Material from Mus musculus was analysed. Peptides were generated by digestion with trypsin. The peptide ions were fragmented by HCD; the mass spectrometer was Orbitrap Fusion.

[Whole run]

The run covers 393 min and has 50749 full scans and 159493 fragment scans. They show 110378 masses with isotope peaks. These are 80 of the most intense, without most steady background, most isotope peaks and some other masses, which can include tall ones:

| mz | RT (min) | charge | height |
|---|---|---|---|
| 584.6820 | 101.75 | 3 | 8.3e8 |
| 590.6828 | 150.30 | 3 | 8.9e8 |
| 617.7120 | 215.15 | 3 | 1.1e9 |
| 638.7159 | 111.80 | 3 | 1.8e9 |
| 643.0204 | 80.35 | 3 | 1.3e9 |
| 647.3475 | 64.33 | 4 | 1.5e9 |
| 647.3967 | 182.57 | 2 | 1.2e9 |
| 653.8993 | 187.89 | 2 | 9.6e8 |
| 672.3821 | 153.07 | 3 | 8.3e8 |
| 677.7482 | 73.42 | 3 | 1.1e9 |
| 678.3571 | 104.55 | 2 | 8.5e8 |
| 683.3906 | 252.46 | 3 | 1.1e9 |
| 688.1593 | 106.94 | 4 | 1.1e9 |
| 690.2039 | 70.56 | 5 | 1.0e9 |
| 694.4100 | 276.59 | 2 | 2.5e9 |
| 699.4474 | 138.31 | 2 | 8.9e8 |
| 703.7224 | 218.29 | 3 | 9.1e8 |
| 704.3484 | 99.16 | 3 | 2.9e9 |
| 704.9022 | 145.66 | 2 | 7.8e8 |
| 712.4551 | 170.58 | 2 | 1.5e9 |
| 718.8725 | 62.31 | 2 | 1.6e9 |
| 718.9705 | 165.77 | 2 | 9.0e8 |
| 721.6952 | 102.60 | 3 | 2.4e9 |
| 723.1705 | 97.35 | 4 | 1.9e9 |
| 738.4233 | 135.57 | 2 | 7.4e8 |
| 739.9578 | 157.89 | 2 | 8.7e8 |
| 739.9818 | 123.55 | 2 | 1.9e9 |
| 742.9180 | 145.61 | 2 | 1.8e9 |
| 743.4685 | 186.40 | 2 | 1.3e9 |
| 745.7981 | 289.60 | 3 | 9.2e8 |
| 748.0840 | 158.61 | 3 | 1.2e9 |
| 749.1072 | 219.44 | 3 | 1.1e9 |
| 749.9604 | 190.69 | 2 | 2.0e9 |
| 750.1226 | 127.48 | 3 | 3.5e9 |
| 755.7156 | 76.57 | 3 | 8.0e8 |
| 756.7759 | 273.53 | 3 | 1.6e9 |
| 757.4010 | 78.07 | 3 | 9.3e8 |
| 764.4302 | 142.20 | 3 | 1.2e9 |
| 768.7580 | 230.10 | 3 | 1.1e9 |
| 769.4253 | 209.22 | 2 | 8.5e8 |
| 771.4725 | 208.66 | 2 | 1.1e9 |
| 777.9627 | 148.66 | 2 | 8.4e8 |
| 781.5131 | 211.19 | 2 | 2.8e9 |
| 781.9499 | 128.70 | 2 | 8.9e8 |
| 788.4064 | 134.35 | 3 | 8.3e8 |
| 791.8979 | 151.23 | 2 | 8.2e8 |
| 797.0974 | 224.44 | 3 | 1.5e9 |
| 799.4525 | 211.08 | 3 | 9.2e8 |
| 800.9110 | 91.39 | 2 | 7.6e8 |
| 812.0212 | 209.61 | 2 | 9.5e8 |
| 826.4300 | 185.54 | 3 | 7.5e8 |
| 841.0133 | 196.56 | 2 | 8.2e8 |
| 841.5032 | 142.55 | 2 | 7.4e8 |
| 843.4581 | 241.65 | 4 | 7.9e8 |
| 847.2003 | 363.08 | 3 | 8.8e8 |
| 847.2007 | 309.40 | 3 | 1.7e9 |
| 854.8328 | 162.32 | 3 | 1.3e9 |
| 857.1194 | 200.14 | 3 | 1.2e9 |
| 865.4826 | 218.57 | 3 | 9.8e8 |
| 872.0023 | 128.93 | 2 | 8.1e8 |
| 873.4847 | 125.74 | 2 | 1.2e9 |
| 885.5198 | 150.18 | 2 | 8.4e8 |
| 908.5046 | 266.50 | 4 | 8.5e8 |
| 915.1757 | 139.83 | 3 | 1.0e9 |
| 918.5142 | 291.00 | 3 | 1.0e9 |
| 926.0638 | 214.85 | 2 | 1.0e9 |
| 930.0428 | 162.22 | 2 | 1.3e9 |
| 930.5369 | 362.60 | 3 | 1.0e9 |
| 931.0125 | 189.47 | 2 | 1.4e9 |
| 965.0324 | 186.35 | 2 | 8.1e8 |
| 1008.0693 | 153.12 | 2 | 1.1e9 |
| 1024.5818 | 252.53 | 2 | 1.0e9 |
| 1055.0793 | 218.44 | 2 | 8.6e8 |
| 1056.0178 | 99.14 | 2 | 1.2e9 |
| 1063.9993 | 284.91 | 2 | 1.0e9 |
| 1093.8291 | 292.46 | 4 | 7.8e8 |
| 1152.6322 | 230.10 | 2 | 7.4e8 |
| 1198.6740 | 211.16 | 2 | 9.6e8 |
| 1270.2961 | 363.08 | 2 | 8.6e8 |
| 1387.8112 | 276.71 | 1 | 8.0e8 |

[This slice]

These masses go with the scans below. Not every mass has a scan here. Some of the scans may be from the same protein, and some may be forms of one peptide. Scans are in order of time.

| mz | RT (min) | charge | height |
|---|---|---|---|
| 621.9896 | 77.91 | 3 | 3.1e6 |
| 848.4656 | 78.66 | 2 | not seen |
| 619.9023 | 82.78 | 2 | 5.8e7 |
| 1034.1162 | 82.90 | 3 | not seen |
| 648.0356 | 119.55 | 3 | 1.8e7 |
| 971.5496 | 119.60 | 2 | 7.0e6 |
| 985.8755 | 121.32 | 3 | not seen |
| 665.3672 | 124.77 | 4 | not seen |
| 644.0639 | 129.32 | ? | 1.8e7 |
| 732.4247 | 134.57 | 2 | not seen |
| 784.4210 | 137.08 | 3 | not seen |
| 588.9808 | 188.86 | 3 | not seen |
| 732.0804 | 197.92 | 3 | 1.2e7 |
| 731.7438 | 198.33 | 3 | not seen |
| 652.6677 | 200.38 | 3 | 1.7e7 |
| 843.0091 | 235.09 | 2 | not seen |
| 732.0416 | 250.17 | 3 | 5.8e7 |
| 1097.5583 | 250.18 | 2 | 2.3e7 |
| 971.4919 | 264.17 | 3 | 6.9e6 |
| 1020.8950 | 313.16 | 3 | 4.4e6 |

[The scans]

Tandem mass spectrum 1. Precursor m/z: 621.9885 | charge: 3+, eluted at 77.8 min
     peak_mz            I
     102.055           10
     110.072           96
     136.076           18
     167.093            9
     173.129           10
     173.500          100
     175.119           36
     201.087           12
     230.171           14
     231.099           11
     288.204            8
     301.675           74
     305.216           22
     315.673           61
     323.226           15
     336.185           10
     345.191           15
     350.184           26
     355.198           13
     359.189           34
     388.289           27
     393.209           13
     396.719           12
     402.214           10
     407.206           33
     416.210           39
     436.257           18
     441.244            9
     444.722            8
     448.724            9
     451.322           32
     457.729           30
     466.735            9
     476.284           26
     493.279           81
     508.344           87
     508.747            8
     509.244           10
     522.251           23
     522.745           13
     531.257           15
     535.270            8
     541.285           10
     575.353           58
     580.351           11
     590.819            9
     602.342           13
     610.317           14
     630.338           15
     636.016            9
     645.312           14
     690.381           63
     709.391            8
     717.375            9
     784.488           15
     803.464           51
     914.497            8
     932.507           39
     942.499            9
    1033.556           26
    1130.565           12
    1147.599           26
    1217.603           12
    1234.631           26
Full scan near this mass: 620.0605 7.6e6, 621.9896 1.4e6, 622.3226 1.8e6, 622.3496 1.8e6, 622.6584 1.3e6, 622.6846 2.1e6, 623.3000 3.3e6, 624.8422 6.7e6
Possible identities: {"[TMTpro]-MGHSNTEIDVTSLR": "very high, 99%"}
From: S-adenosylhomocysteine hydrolase-like protein 1 (Ahcyl1, Q80SW1)
Marked peaks:
110.072: Imm-H
493.279: b2
690.381: y6
315.673: b3²⁺
575.353: y5
803.464: y7
416.210: b5²⁺
932.507: y8
175.119: y1
359.189: b4²⁺
407.206: b5-H2O²⁺
457.729: b6-H2O²⁺
1033.556: y9
1147.599: y10
1234.631: y11
476.284: y4
350.184: b4-H2O²⁺
522.251: b7-H2O²⁺
305.216: cleaved tag
436.257: b1
630.338: b3
531.257: b7²⁺
645.312: b9²⁺
522.745: b7-NH3²⁺
602.342: a3
1130.565: y10-NH3
1217.603: y11-NH3
231.099: internal TE
102.055: Imm-E
717.375: b4
466.735: b6²⁺
288.204: y2
914.497: y8-H2O

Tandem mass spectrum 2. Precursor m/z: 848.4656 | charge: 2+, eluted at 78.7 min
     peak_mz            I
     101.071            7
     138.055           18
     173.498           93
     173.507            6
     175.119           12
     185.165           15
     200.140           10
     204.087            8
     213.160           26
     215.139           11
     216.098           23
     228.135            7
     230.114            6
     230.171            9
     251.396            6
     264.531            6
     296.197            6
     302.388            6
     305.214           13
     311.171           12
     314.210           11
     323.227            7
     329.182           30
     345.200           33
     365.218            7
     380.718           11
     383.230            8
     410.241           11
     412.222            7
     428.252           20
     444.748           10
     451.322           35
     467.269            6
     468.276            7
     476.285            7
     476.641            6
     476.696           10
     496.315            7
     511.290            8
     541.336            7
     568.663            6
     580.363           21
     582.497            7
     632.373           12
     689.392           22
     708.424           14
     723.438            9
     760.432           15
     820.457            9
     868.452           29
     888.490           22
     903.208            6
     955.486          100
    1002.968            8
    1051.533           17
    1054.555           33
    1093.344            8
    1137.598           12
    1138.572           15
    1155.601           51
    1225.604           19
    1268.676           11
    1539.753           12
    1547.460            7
Possible identities: {"VLTNITVSC[Carbamidomethyl]QEK[TMTpro]": "very high, 99%"}
From: Integrator complex subunit 7 (Ints7, Q7TQK1)
Marked peaks:
955.486: y5
1155.601: y7
451.322: y1
1054.555: y6
329.182: internal LTN
868.452: y4
213.160: b2
216.098: internal TN
580.363: y2
428.252: b4
185.165: a2
1138.572: y7-NH3
708.424: y3
305.214: cleaved tag
1137.598: y7-H2O
311.171: internal LTN-H2O
1268.676: y8
314.210: b3
410.241: b4-H2O
215.139: internal LT
200.140: internal NI-CO
723.438: b7-H2O
541.336: b5
228.135: internal NI
101.071: Imm-Q
296.197: b3-H2O

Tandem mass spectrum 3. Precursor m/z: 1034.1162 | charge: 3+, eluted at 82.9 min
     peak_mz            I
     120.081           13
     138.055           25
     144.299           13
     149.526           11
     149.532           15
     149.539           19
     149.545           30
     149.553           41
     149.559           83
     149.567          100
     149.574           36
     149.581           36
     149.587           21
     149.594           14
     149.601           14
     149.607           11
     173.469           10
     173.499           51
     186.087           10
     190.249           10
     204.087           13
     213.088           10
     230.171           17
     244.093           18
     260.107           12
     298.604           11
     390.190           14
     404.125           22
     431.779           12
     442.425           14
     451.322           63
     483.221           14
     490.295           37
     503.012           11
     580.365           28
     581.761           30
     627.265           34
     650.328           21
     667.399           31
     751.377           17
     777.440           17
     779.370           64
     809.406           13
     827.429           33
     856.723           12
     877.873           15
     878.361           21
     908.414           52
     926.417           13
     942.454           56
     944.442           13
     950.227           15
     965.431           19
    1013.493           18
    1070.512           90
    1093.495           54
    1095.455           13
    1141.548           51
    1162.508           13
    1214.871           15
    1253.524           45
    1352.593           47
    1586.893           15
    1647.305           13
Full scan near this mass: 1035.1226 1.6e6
Possible identities: {"[TMTpro]-GQC[Carbamidomethyl]EEGQC[Carbamidomethyl]VC[Carbamidomethyl]NEGFAGADC[Carbamidomethyl]SEK[TMTpro]": "very high, 99%"}
From: Tenascin (Tnc, Q80YX1)
Marked peaks:
1070.512: y7
779.370: b4
451.322: y1
942.454: y5
1093.495: b7
908.414: b5
1141.548: y8
1352.593: b9
1253.524: b8
490.295: b2
827.429: y4
667.399: y3
580.365: y2
404.125: internal C[Carbamidomethyl]NE
650.328: b3
965.431: b6
244.093: internal NE
1013.493: y6
751.377: a4
120.081: Imm-F
260.107: internal C[Carbamidomethyl]V
186.087: internal GQ

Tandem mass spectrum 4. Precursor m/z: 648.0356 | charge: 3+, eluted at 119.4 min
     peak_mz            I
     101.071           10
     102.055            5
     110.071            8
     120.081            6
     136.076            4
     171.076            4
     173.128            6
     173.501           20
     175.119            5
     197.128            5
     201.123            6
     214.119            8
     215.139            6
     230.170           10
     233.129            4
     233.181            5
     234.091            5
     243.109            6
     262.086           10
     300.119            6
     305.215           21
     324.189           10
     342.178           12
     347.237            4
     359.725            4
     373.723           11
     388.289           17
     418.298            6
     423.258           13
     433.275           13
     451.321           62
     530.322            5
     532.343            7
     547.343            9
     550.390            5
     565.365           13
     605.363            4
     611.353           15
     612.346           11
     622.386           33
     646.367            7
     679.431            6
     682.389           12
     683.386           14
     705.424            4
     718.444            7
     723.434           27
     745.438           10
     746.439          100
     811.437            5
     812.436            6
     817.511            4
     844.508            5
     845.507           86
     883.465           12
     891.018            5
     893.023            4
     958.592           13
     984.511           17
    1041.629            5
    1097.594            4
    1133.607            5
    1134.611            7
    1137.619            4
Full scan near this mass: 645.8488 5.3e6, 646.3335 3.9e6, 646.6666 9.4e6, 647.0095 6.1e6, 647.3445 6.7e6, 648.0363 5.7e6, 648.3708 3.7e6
Possible identities: {"[TMTpro]-QVDVVITC[Carbamidomethyl]TGNK[TMTpro]": "very high, 99%"}
From: S-adenosylhomocysteine hydrolase-like protein 1 (Ahcyl1, Q80SW1)
Marked peaks:
746.439: b4
845.507: b5
451.321: y1
622.386: y3
723.434: y4
305.215: cleaved tag
984.511: y6
565.365: y2
433.275: b1
958.592: b6
883.465: y5
101.071: Imm-Q
262.086: internal TC[Carbamidomethyl]
532.343: b2
718.444: a4
215.139: internal IT
1041.629: b7-H2O
234.091: internal TC[Carbamidomethyl]-CO
197.128: internal IT-H2O
1097.594: y7
817.511: a5
605.363: y3-NH3
705.424: y4-H2O

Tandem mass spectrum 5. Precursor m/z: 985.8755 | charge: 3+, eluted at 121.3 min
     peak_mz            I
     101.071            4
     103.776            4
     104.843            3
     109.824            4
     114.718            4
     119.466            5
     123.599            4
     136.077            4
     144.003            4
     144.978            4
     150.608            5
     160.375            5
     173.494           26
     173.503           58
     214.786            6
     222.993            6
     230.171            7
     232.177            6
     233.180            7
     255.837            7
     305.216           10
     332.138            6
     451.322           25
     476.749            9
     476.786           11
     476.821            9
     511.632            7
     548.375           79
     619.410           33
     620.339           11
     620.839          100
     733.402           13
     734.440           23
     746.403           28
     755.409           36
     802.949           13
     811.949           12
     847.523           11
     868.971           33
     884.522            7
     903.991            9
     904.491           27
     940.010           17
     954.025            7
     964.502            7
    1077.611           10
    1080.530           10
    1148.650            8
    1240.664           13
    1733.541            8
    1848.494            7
Possible identities: {"[TMTpro]-GDK[TMTpro]ESDPATINAATEIDAPK[TMTpro]": "very high, 99%"}
From: Tenascin (Tnc, Q80YX1)
Marked peaks:
620.839: b6²⁺
548.375: y2
755.409: b9²⁺
619.410: y3
868.971: b11²⁺
746.403: b9-H2O²⁺
904.491: b12²⁺
451.322: y1
734.440: y4
940.010: b13²⁺
1240.664: b6
802.949: b10-H2O²⁺
811.949: b10²⁺
847.523: y5
305.216: cleaved tag
1077.611: y7
1148.650: y8

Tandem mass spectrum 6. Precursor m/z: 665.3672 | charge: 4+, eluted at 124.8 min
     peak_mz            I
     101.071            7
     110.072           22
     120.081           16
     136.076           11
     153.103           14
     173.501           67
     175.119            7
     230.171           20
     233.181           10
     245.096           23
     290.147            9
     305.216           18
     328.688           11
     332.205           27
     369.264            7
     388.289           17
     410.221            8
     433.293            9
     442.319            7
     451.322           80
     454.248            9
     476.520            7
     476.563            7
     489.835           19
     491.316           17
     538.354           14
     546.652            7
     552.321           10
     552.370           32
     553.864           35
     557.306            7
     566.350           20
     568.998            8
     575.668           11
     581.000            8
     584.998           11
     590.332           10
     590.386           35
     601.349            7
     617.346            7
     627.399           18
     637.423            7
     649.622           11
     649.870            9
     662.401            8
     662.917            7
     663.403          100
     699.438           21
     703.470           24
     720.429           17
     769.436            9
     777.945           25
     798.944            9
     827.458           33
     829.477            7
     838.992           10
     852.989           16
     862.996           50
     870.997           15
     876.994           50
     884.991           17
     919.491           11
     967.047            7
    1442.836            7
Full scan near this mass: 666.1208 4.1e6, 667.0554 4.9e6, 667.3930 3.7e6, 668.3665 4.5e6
Possible identities: {"[TMTpro]-K[TMTpro]QIQFADDM[Oxidation]QEFTK[TMTpro] with an M+1 precursor": "very high, 99%"}
From: S-adenosylhomocysteine hydrolase-like protein 1 (Ahcyl1, Q80SW1)
Marked peaks:
451.322: y1
553.864: b4²⁺
552.370: y2
777.945: b8²⁺
699.438: y3
489.835: b3²⁺
305.216: cleaved tag
627.399: b5²⁺
720.429: b7²⁺
120.081: Imm-F
769.436: b8-NH3²⁺
433.293: b2²⁺
101.071: Imm-Q
369.264: b1²⁺
662.917: b6²⁺

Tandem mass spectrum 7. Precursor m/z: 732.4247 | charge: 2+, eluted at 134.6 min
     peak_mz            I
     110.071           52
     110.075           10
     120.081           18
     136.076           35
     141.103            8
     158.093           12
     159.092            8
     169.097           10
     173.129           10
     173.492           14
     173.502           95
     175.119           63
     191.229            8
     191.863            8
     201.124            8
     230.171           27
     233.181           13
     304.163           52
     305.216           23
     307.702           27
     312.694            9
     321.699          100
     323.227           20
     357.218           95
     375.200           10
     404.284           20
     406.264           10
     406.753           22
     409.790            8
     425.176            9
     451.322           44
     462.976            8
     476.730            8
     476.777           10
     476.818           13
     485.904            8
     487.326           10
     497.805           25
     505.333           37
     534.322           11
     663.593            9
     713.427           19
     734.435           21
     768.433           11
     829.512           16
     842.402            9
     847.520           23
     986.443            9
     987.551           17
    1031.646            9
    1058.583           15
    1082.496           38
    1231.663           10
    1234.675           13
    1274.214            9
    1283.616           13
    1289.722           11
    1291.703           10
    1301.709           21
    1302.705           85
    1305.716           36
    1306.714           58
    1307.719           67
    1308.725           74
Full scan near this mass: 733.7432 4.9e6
Possible identities: {"[TMTpro]-TAGLSLLAEER": "very high, 99%"}
From: N-terminal Xaa-Pro-Lys N-methyltransferase 1 (Ntmt1, Q8R2U4)
Marked peaks:
175.119: y1
304.163: y2
847.520: b6
305.216: cleaved tag
734.435: b5
987.551: y9
829.512: b6-H2O
1058.583: y10
158.093: y1-NH3
1289.722: b10
534.322: b3
406.264: b1
1031.646: b8

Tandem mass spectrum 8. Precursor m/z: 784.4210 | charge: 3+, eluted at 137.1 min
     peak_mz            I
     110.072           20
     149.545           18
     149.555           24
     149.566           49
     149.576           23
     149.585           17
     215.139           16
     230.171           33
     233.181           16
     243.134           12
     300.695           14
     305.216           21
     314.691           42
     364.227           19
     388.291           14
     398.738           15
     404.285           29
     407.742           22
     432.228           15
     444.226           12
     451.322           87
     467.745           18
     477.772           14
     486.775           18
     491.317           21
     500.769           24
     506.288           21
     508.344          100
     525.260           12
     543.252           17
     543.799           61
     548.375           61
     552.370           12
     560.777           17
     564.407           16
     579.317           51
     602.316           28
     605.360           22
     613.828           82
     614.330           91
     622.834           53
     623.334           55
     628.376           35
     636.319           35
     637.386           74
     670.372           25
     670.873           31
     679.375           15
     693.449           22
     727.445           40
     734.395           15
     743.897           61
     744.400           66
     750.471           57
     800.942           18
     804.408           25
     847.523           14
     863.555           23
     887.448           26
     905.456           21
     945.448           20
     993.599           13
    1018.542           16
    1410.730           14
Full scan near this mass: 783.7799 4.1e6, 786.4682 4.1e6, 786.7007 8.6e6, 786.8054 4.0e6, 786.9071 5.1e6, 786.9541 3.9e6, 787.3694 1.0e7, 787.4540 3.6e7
Relative to scan 5, the neutral mass is about 604.36 Da lighter. Recurring here: scan 5's y1, y2 and y5.
Possible identities: {"[TMTpro]-ESDPATINAATEIDAPK[TMTpro]": "high, 90%"}
From: Tenascin (Tnc, Q80YX1)
Marked peaks:
451.322: y1
548.375: y2
636.319: b3
887.448: b6-H2O
804.408: b5
305.216: cleaved tag
905.456: b6
800.942: y13-H2O²⁺
1018.542: b7
847.523: y5
Probable second peptide in the scan: [TMTpro]-VSHVSTGGGASLELLEGK[TMTpro], charge 3, m/z 783.78; its peaks: b2 491.317, y2 508.344, b3 628.376, y3 637.386, b4 727.445, y4 750.471, y5 863.555

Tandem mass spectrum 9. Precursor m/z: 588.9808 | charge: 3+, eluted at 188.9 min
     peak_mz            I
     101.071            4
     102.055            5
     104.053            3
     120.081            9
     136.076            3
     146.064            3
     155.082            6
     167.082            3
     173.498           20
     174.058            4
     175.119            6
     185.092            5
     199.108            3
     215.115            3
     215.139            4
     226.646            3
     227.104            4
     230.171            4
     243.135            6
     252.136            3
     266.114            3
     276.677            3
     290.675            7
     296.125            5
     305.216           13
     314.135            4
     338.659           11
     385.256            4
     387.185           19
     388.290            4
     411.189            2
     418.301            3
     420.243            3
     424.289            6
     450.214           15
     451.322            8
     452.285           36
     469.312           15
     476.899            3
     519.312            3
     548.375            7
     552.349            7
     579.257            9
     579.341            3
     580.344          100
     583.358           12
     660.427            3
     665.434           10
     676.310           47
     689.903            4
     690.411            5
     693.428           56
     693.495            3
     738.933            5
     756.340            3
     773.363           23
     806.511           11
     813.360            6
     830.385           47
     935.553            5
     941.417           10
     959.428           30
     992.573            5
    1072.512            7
Possible identities: {"[TMTpro]-FQILEGPPESMGR": "very high, 99%"}
From: Rab GDP dissociation inhibitor alpha (Gdi1, P50396)
Marked peaks:
580.344: b2
693.428: b3
830.385: y8
676.310: y6
452.285: b1
959.428: y9
773.363: y7
387.185: y7²⁺
450.214: y4
305.216: cleaved tag
338.659: y6²⁺
806.511: b4
665.434: a3
941.417: y9-H2O
120.081: Imm-F
579.257: y5
552.349: a2
1072.512: y10
424.289: a1
155.082: internal GP
243.135: internal LE
175.119: y1
813.360: y8-NH3
296.125: internal PES-H2O
935.553: b5
992.573: b6
102.055: Imm-E
227.104: internal PE
314.135: internal PES
215.139: internal LE-CO
101.071: Imm-Q
199.108: internal PE-CO
215.115: y2-NH3
756.340: y7-NH3
252.136: internal GPP
104.053: Imm-M
411.189: internal PPES

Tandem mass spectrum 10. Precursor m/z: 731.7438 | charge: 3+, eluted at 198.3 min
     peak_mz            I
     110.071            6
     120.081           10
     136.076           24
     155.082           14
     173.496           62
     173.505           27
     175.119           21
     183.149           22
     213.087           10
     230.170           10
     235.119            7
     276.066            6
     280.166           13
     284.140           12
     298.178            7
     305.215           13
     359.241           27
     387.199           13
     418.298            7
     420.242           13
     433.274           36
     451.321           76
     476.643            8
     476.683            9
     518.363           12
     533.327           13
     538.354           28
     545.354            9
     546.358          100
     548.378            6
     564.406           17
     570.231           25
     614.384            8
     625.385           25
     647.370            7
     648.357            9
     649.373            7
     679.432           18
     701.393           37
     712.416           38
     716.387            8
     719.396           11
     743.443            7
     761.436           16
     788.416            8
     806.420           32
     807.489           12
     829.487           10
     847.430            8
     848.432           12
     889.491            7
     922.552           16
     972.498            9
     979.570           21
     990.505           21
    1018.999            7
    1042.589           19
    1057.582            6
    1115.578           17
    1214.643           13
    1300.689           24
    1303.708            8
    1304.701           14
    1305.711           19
Possible identities: {"[TMTpro]-GAIPWGNDVGPLSSSK[TMTpro]": "very high, 99%"}
From: Arf-GAP with SH3 domain, ANK repeat and PH domain-containing protein 1 (Asap1, Q9QWY8)
Marked peaks:
546.358: b3
451.321: y1
712.416: y4
433.274: b2
538.354: y2
625.385: y3
570.231: internal PWGND
979.570: y7
1115.578: b8
922.552: y6
305.215: cleaved tag
1214.643: b9
280.166: internal PLS-H2O
518.363: a3
807.489: y5-H2O
829.487: b5
298.178: internal PLS

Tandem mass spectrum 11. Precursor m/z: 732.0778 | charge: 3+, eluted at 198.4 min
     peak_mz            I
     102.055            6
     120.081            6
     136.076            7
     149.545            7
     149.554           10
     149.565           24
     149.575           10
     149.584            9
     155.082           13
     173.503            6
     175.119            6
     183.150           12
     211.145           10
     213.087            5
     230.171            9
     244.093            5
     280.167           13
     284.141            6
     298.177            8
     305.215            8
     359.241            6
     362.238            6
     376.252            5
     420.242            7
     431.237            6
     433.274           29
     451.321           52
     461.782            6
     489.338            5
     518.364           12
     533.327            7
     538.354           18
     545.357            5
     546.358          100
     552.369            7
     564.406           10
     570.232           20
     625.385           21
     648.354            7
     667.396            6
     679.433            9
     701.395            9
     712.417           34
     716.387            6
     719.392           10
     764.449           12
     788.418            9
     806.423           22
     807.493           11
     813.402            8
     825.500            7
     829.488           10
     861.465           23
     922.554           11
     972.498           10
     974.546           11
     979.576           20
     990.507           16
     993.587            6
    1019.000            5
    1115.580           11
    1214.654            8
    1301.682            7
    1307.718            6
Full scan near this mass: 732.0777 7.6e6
Possible identities: {"[TMTpro]-GAIPWGNDVGPLSSSK[TMTpro] with an M+1 precursor": "very high, 99%"}
From: Arf-GAP with SH3 domain, ANK repeat and PH domain-containing protein 1 (Asap1, Q9QWY8)
Marked peaks:
546.358: b3
451.321: y1
712.417: y4
433.274: b2
625.385: y3
979.576: y7
570.232: internal PWGND
538.354: y2
280.167: internal PLS-H2O
155.082: internal GP
183.150: internal IP-CO
518.364: a3
807.493: y5-H2O
1115.580: b8
922.554: y6
211.145: internal IP
829.488: b5
298.177: internal PLS
1214.654: b9
305.215: cleaved tag
825.500: y5
284.141: internal PW
362.238: b1
461.782: y6²⁺
1307.718: y10

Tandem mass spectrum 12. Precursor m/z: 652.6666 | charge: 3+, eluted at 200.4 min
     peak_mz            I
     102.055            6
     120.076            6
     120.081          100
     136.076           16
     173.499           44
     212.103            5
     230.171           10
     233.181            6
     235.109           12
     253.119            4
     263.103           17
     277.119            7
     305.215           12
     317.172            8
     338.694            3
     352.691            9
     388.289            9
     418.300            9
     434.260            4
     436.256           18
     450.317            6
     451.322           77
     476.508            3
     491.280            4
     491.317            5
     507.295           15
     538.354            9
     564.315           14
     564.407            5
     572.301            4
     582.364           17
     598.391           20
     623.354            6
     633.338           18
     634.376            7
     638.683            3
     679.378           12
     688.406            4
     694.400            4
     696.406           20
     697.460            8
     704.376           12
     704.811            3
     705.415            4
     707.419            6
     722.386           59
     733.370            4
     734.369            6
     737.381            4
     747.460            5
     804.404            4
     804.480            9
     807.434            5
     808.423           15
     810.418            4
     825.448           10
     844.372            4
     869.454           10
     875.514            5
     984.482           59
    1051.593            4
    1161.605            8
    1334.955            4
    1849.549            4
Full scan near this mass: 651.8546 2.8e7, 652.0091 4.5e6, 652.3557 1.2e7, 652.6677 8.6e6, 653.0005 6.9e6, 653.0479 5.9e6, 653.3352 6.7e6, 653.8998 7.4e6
Possible identities: {"[TMTpro]-MAGSAFDFENMK[TMTpro]": "very high, 99%"}
From: Rab GDP dissociation inhibitor alpha (Gdi1, P50396)
Marked peaks:
120.081: Imm-F
451.322: y1
722.386: b5
984.482: b7
696.406: y3
633.338: b4-H2O
436.256: b1
582.364: y2
263.103: internal FD
507.295: b2
808.423: y4-NH3
564.315: b3
235.109: internal FD-CO
679.378: y3-NH3
704.376: b5-H2O
305.215: cleaved tag
825.448: y4
869.454: b6
277.119: internal FE
102.055: Imm-E
807.434: y4-H2O

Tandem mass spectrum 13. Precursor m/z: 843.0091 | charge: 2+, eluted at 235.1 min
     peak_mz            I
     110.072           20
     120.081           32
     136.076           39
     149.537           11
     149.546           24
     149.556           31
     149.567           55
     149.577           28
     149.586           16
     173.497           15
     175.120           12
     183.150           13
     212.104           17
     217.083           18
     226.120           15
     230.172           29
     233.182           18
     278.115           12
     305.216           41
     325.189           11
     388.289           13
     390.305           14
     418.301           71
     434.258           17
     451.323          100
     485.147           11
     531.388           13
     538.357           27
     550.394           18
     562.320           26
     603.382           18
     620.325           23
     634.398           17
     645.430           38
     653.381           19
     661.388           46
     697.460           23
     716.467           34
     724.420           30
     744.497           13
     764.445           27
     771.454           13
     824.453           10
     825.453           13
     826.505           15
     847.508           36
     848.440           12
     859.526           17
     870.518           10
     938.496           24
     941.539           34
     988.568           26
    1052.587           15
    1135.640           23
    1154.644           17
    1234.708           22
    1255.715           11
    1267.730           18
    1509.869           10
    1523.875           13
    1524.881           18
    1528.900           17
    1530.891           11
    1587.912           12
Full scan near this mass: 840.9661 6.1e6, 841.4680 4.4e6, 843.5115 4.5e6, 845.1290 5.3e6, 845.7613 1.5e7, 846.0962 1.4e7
Possible identities: {"[TMTpro]-ILNVDEFVK[TMTpro]": "very high, 99%"}
From: Integrator complex subunit 7 (Ints7, Q7TQK1)
Marked peaks:
451.323: y1
418.301: b1
305.216: cleaved tag
645.430: b3
941.539: y5
120.081: Imm-F
988.568: b6
697.460: y3
1135.640: b7
1234.708: b8
550.394: y2
1267.730: y8
1154.644: y7
859.526: b5
826.505: y4
390.305: a1
744.497: b4
531.388: b2

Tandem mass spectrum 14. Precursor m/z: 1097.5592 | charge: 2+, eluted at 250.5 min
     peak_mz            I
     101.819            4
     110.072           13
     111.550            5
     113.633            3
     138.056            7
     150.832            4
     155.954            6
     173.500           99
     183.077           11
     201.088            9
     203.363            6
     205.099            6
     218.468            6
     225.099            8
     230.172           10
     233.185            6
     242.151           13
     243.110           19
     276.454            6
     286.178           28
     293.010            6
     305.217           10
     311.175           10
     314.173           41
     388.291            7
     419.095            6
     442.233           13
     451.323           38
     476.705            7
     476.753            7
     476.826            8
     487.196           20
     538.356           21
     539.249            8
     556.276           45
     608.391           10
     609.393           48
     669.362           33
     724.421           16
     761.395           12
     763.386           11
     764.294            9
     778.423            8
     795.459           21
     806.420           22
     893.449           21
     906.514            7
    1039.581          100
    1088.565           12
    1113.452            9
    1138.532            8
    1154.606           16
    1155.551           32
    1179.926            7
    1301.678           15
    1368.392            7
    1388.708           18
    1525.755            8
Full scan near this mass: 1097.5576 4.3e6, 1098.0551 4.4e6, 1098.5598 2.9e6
Possible identities: {"[Acetyl]-SAIQNLHSFDPFADASK[TMTpro]": "very high, 99%"}
From: Eukaryotic translation initiation factor 1 (Eif1, P48024)
Marked peaks:
1039.581: y7
609.393: y3
556.276: b5
314.173: b3
451.323: y1
669.362: b6
1155.551: b10
286.178: a3
806.420: b7
893.449: b8
795.459: y5
538.356: y2
487.196: internal HSFD
243.110: internal QN
1388.708: y10
724.421: y4
1154.606: y8
1301.678: y9
110.072: Imm-H
442.233: b4
242.151: internal IQ
1088.565: parent-H2O²⁺
763.386: y11²⁺
183.077: b2-H2O
305.217: cleaved tag
201.088: b2
778.423: a7
539.249: b5-NH3
1138.532: b10-NH3
225.099: internal HS

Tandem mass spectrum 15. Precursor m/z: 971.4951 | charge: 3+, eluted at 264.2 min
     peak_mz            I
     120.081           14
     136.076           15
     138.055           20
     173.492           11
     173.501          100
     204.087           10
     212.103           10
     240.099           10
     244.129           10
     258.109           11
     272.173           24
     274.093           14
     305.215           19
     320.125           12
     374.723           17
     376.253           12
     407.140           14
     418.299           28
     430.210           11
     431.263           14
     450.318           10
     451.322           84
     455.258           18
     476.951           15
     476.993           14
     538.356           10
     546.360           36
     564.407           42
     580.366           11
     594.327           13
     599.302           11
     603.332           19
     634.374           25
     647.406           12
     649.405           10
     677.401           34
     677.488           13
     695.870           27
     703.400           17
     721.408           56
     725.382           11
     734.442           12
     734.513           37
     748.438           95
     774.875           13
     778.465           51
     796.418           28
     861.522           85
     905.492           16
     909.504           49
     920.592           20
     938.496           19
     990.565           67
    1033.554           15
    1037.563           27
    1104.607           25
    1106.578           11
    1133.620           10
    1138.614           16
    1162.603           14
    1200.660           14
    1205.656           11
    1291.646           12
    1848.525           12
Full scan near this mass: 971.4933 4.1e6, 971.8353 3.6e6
Possible identities: {"[TMTpro]-YEQAIQC[Carbamidomethyl]YTEAISLC[Carbamidomethyl]PTEK[TMTpro]": "very high, 99%"}
From: Mitochondrial import receptor subunit TOM70 (Tomm70, Q9CZW5)
Marked peaks:
451.322: y1
778.465: y4
909.504: b5
796.418: b4
1037.563: b6
938.496: y5
305.215: cleaved tag
1138.614: y7
136.076: Imm-Y
580.366: y2
725.382: b3
Probable second peptide in the scan: [TMTpro]-LQMAIENTQGFDGVD, charge 2, m/z 971.48; its peaks: b2 546.360, b3 677.401, b4 748.438, b5 861.522, b6 990.565, b7 1104.607, b8 1205.656

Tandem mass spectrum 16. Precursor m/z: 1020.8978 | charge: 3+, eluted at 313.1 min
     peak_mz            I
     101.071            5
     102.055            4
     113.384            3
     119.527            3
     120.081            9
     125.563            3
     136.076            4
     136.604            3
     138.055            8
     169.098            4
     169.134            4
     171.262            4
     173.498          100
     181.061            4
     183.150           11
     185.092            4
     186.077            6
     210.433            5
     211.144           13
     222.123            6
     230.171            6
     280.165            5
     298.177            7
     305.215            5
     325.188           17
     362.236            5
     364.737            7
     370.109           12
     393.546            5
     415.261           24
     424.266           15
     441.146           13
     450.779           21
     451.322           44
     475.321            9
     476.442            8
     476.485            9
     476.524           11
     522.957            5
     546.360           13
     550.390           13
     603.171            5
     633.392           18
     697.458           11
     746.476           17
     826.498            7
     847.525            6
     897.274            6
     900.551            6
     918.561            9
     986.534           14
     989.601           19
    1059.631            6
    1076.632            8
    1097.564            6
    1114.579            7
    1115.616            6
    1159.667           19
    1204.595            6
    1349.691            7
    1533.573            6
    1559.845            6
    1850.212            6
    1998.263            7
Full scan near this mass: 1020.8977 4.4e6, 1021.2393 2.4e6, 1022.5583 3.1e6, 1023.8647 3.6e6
Possible identities: {"[TMTpro]-GIASLTAASTPLNPLSFQC[Carbamidomethyl]EFVK[TMTpro] with an M+1 precursor": "high, 95%"}
From: Integrator complex subunit 7 (Ints7, Q7TQK1)
Marked peaks:
451.322: y1
989.601: b8
1159.667: b10-H2O
633.392: b4
325.188: internal PLN
746.476: b5
986.534: y5
550.390: y2
546.360: b3
697.458: y3
475.321: b2
120.081: Imm-F
918.561: b7
1076.632: b9
826.498: y4
298.177: internal PLS
900.551: b7-H2O
847.525: b6
1097.564: y6-NH3
305.215: cleaved tag
362.236: b1
280.165: internal PLS-H2O
101.071: Imm-Q
102.055: Imm-E

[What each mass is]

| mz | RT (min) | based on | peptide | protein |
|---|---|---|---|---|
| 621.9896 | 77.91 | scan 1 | [TMTpro]-MGHSNTEIDVTSLR | Ahcyl1 |
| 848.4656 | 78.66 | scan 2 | VLTNITVSC[Carbamidomethyl]QEK[TMTpro] | Ints7 |
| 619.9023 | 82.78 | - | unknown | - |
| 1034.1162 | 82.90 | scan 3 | [TMTpro]-GQC[Carbamidomethyl]EEGQC[Carbamidomethyl]VC[Carbamidomethyl]NEGFAGADC[Carbamidomethyl]SEK[TMTpro] | Tnc |
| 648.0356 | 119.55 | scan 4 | [TMTpro]-QVDVVITC[Carbamidomethyl]TGNK[TMTpro] | Ahcyl1 |
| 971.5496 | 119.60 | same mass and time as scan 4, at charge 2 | [TMTpro]-QVDVVITC[Carbamidomethyl]TGNK[TMTpro] | Ahcyl1 |
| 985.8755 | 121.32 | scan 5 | [TMTpro]-GDK[TMTpro]ESDPATINAATEIDAPK[TMTpro] | Tnc |
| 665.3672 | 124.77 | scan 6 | [TMTpro]-K[TMTpro]QIQFADDM[Oxidation]QEFTK[TMTpro] with an M+1 precursor | Ahcyl1 |
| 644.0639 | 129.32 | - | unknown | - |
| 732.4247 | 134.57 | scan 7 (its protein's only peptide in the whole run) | [TMTpro]-TAGLSLLAEER | Ntmt1 (rests on one peptide) |
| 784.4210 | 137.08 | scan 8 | [TMTpro]-ESDPATINAATEIDAPK[TMTpro] | Tnc |
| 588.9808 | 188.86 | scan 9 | [TMTpro]-FQILEGPPESMGR | Gdi1 |
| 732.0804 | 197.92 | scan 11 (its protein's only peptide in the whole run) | [TMTpro]-GAIPWGNDVGPLSSSK[TMTpro] with an M+1 precursor | Asap1 (rests on one peptide) |
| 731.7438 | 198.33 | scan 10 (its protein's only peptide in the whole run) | [TMTpro]-GAIPWGNDVGPLSSSK[TMTpro] | Asap1 (rests on one peptide) |
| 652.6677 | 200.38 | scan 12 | [TMTpro]-MAGSAFDFENMK[TMTpro] | Gdi1 |
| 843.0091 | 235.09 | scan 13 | [TMTpro]-ILNVDEFVK[TMTpro] | Ints7 |
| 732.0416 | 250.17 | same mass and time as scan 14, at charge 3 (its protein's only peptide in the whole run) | [Acetyl]-SAIQNLHSFDPFADASK[TMTpro] | Eif1 (rests on one peptide) |
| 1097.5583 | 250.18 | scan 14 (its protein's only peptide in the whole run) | [Acetyl]-SAIQNLHSFDPFADASK[TMTpro] | Eif1 (rests on one peptide) |
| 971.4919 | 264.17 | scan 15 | [TMTpro]-YEQAIQC[Carbamidomethyl]YTEAISLC[Carbamidomethyl]PTEK[TMTpro] | Tomm70 |
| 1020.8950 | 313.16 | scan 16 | [TMTpro]-GIASLTAASTPLNPLSFQC[Carbamidomethyl]EFVK[TMTpro] with an M+1 precursor | Ints7 |

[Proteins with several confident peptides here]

- Scans 1, 4 and 6: 3 peptides of S-adenosylhomocysteine hydrolase-like protein 1 (Ahcyl1, Q80SW1). These scans cover residues 40-53, 366-377 and 397-410 of its 530 residues.
- Scans 2, 13 and 16: 3 peptides of Integrator complex subunit 7 (Ints7, Q7TQK1). These scans cover residues 97-105, 366-377 and 600-622 of its 966 residues.
- Scans 3, 5 and 8: 3 peptides of Tenascin (Tnc, Q80YX1). These scans cover residues 354-375 and 970-989 of its 2110 residues.
- Scans 9 and 12: 2 peptides of Rab GDP dissociation inhibitor alpha (Gdi1, P50396). These scans cover residues 56-68 and 424-435 of its 447 residues.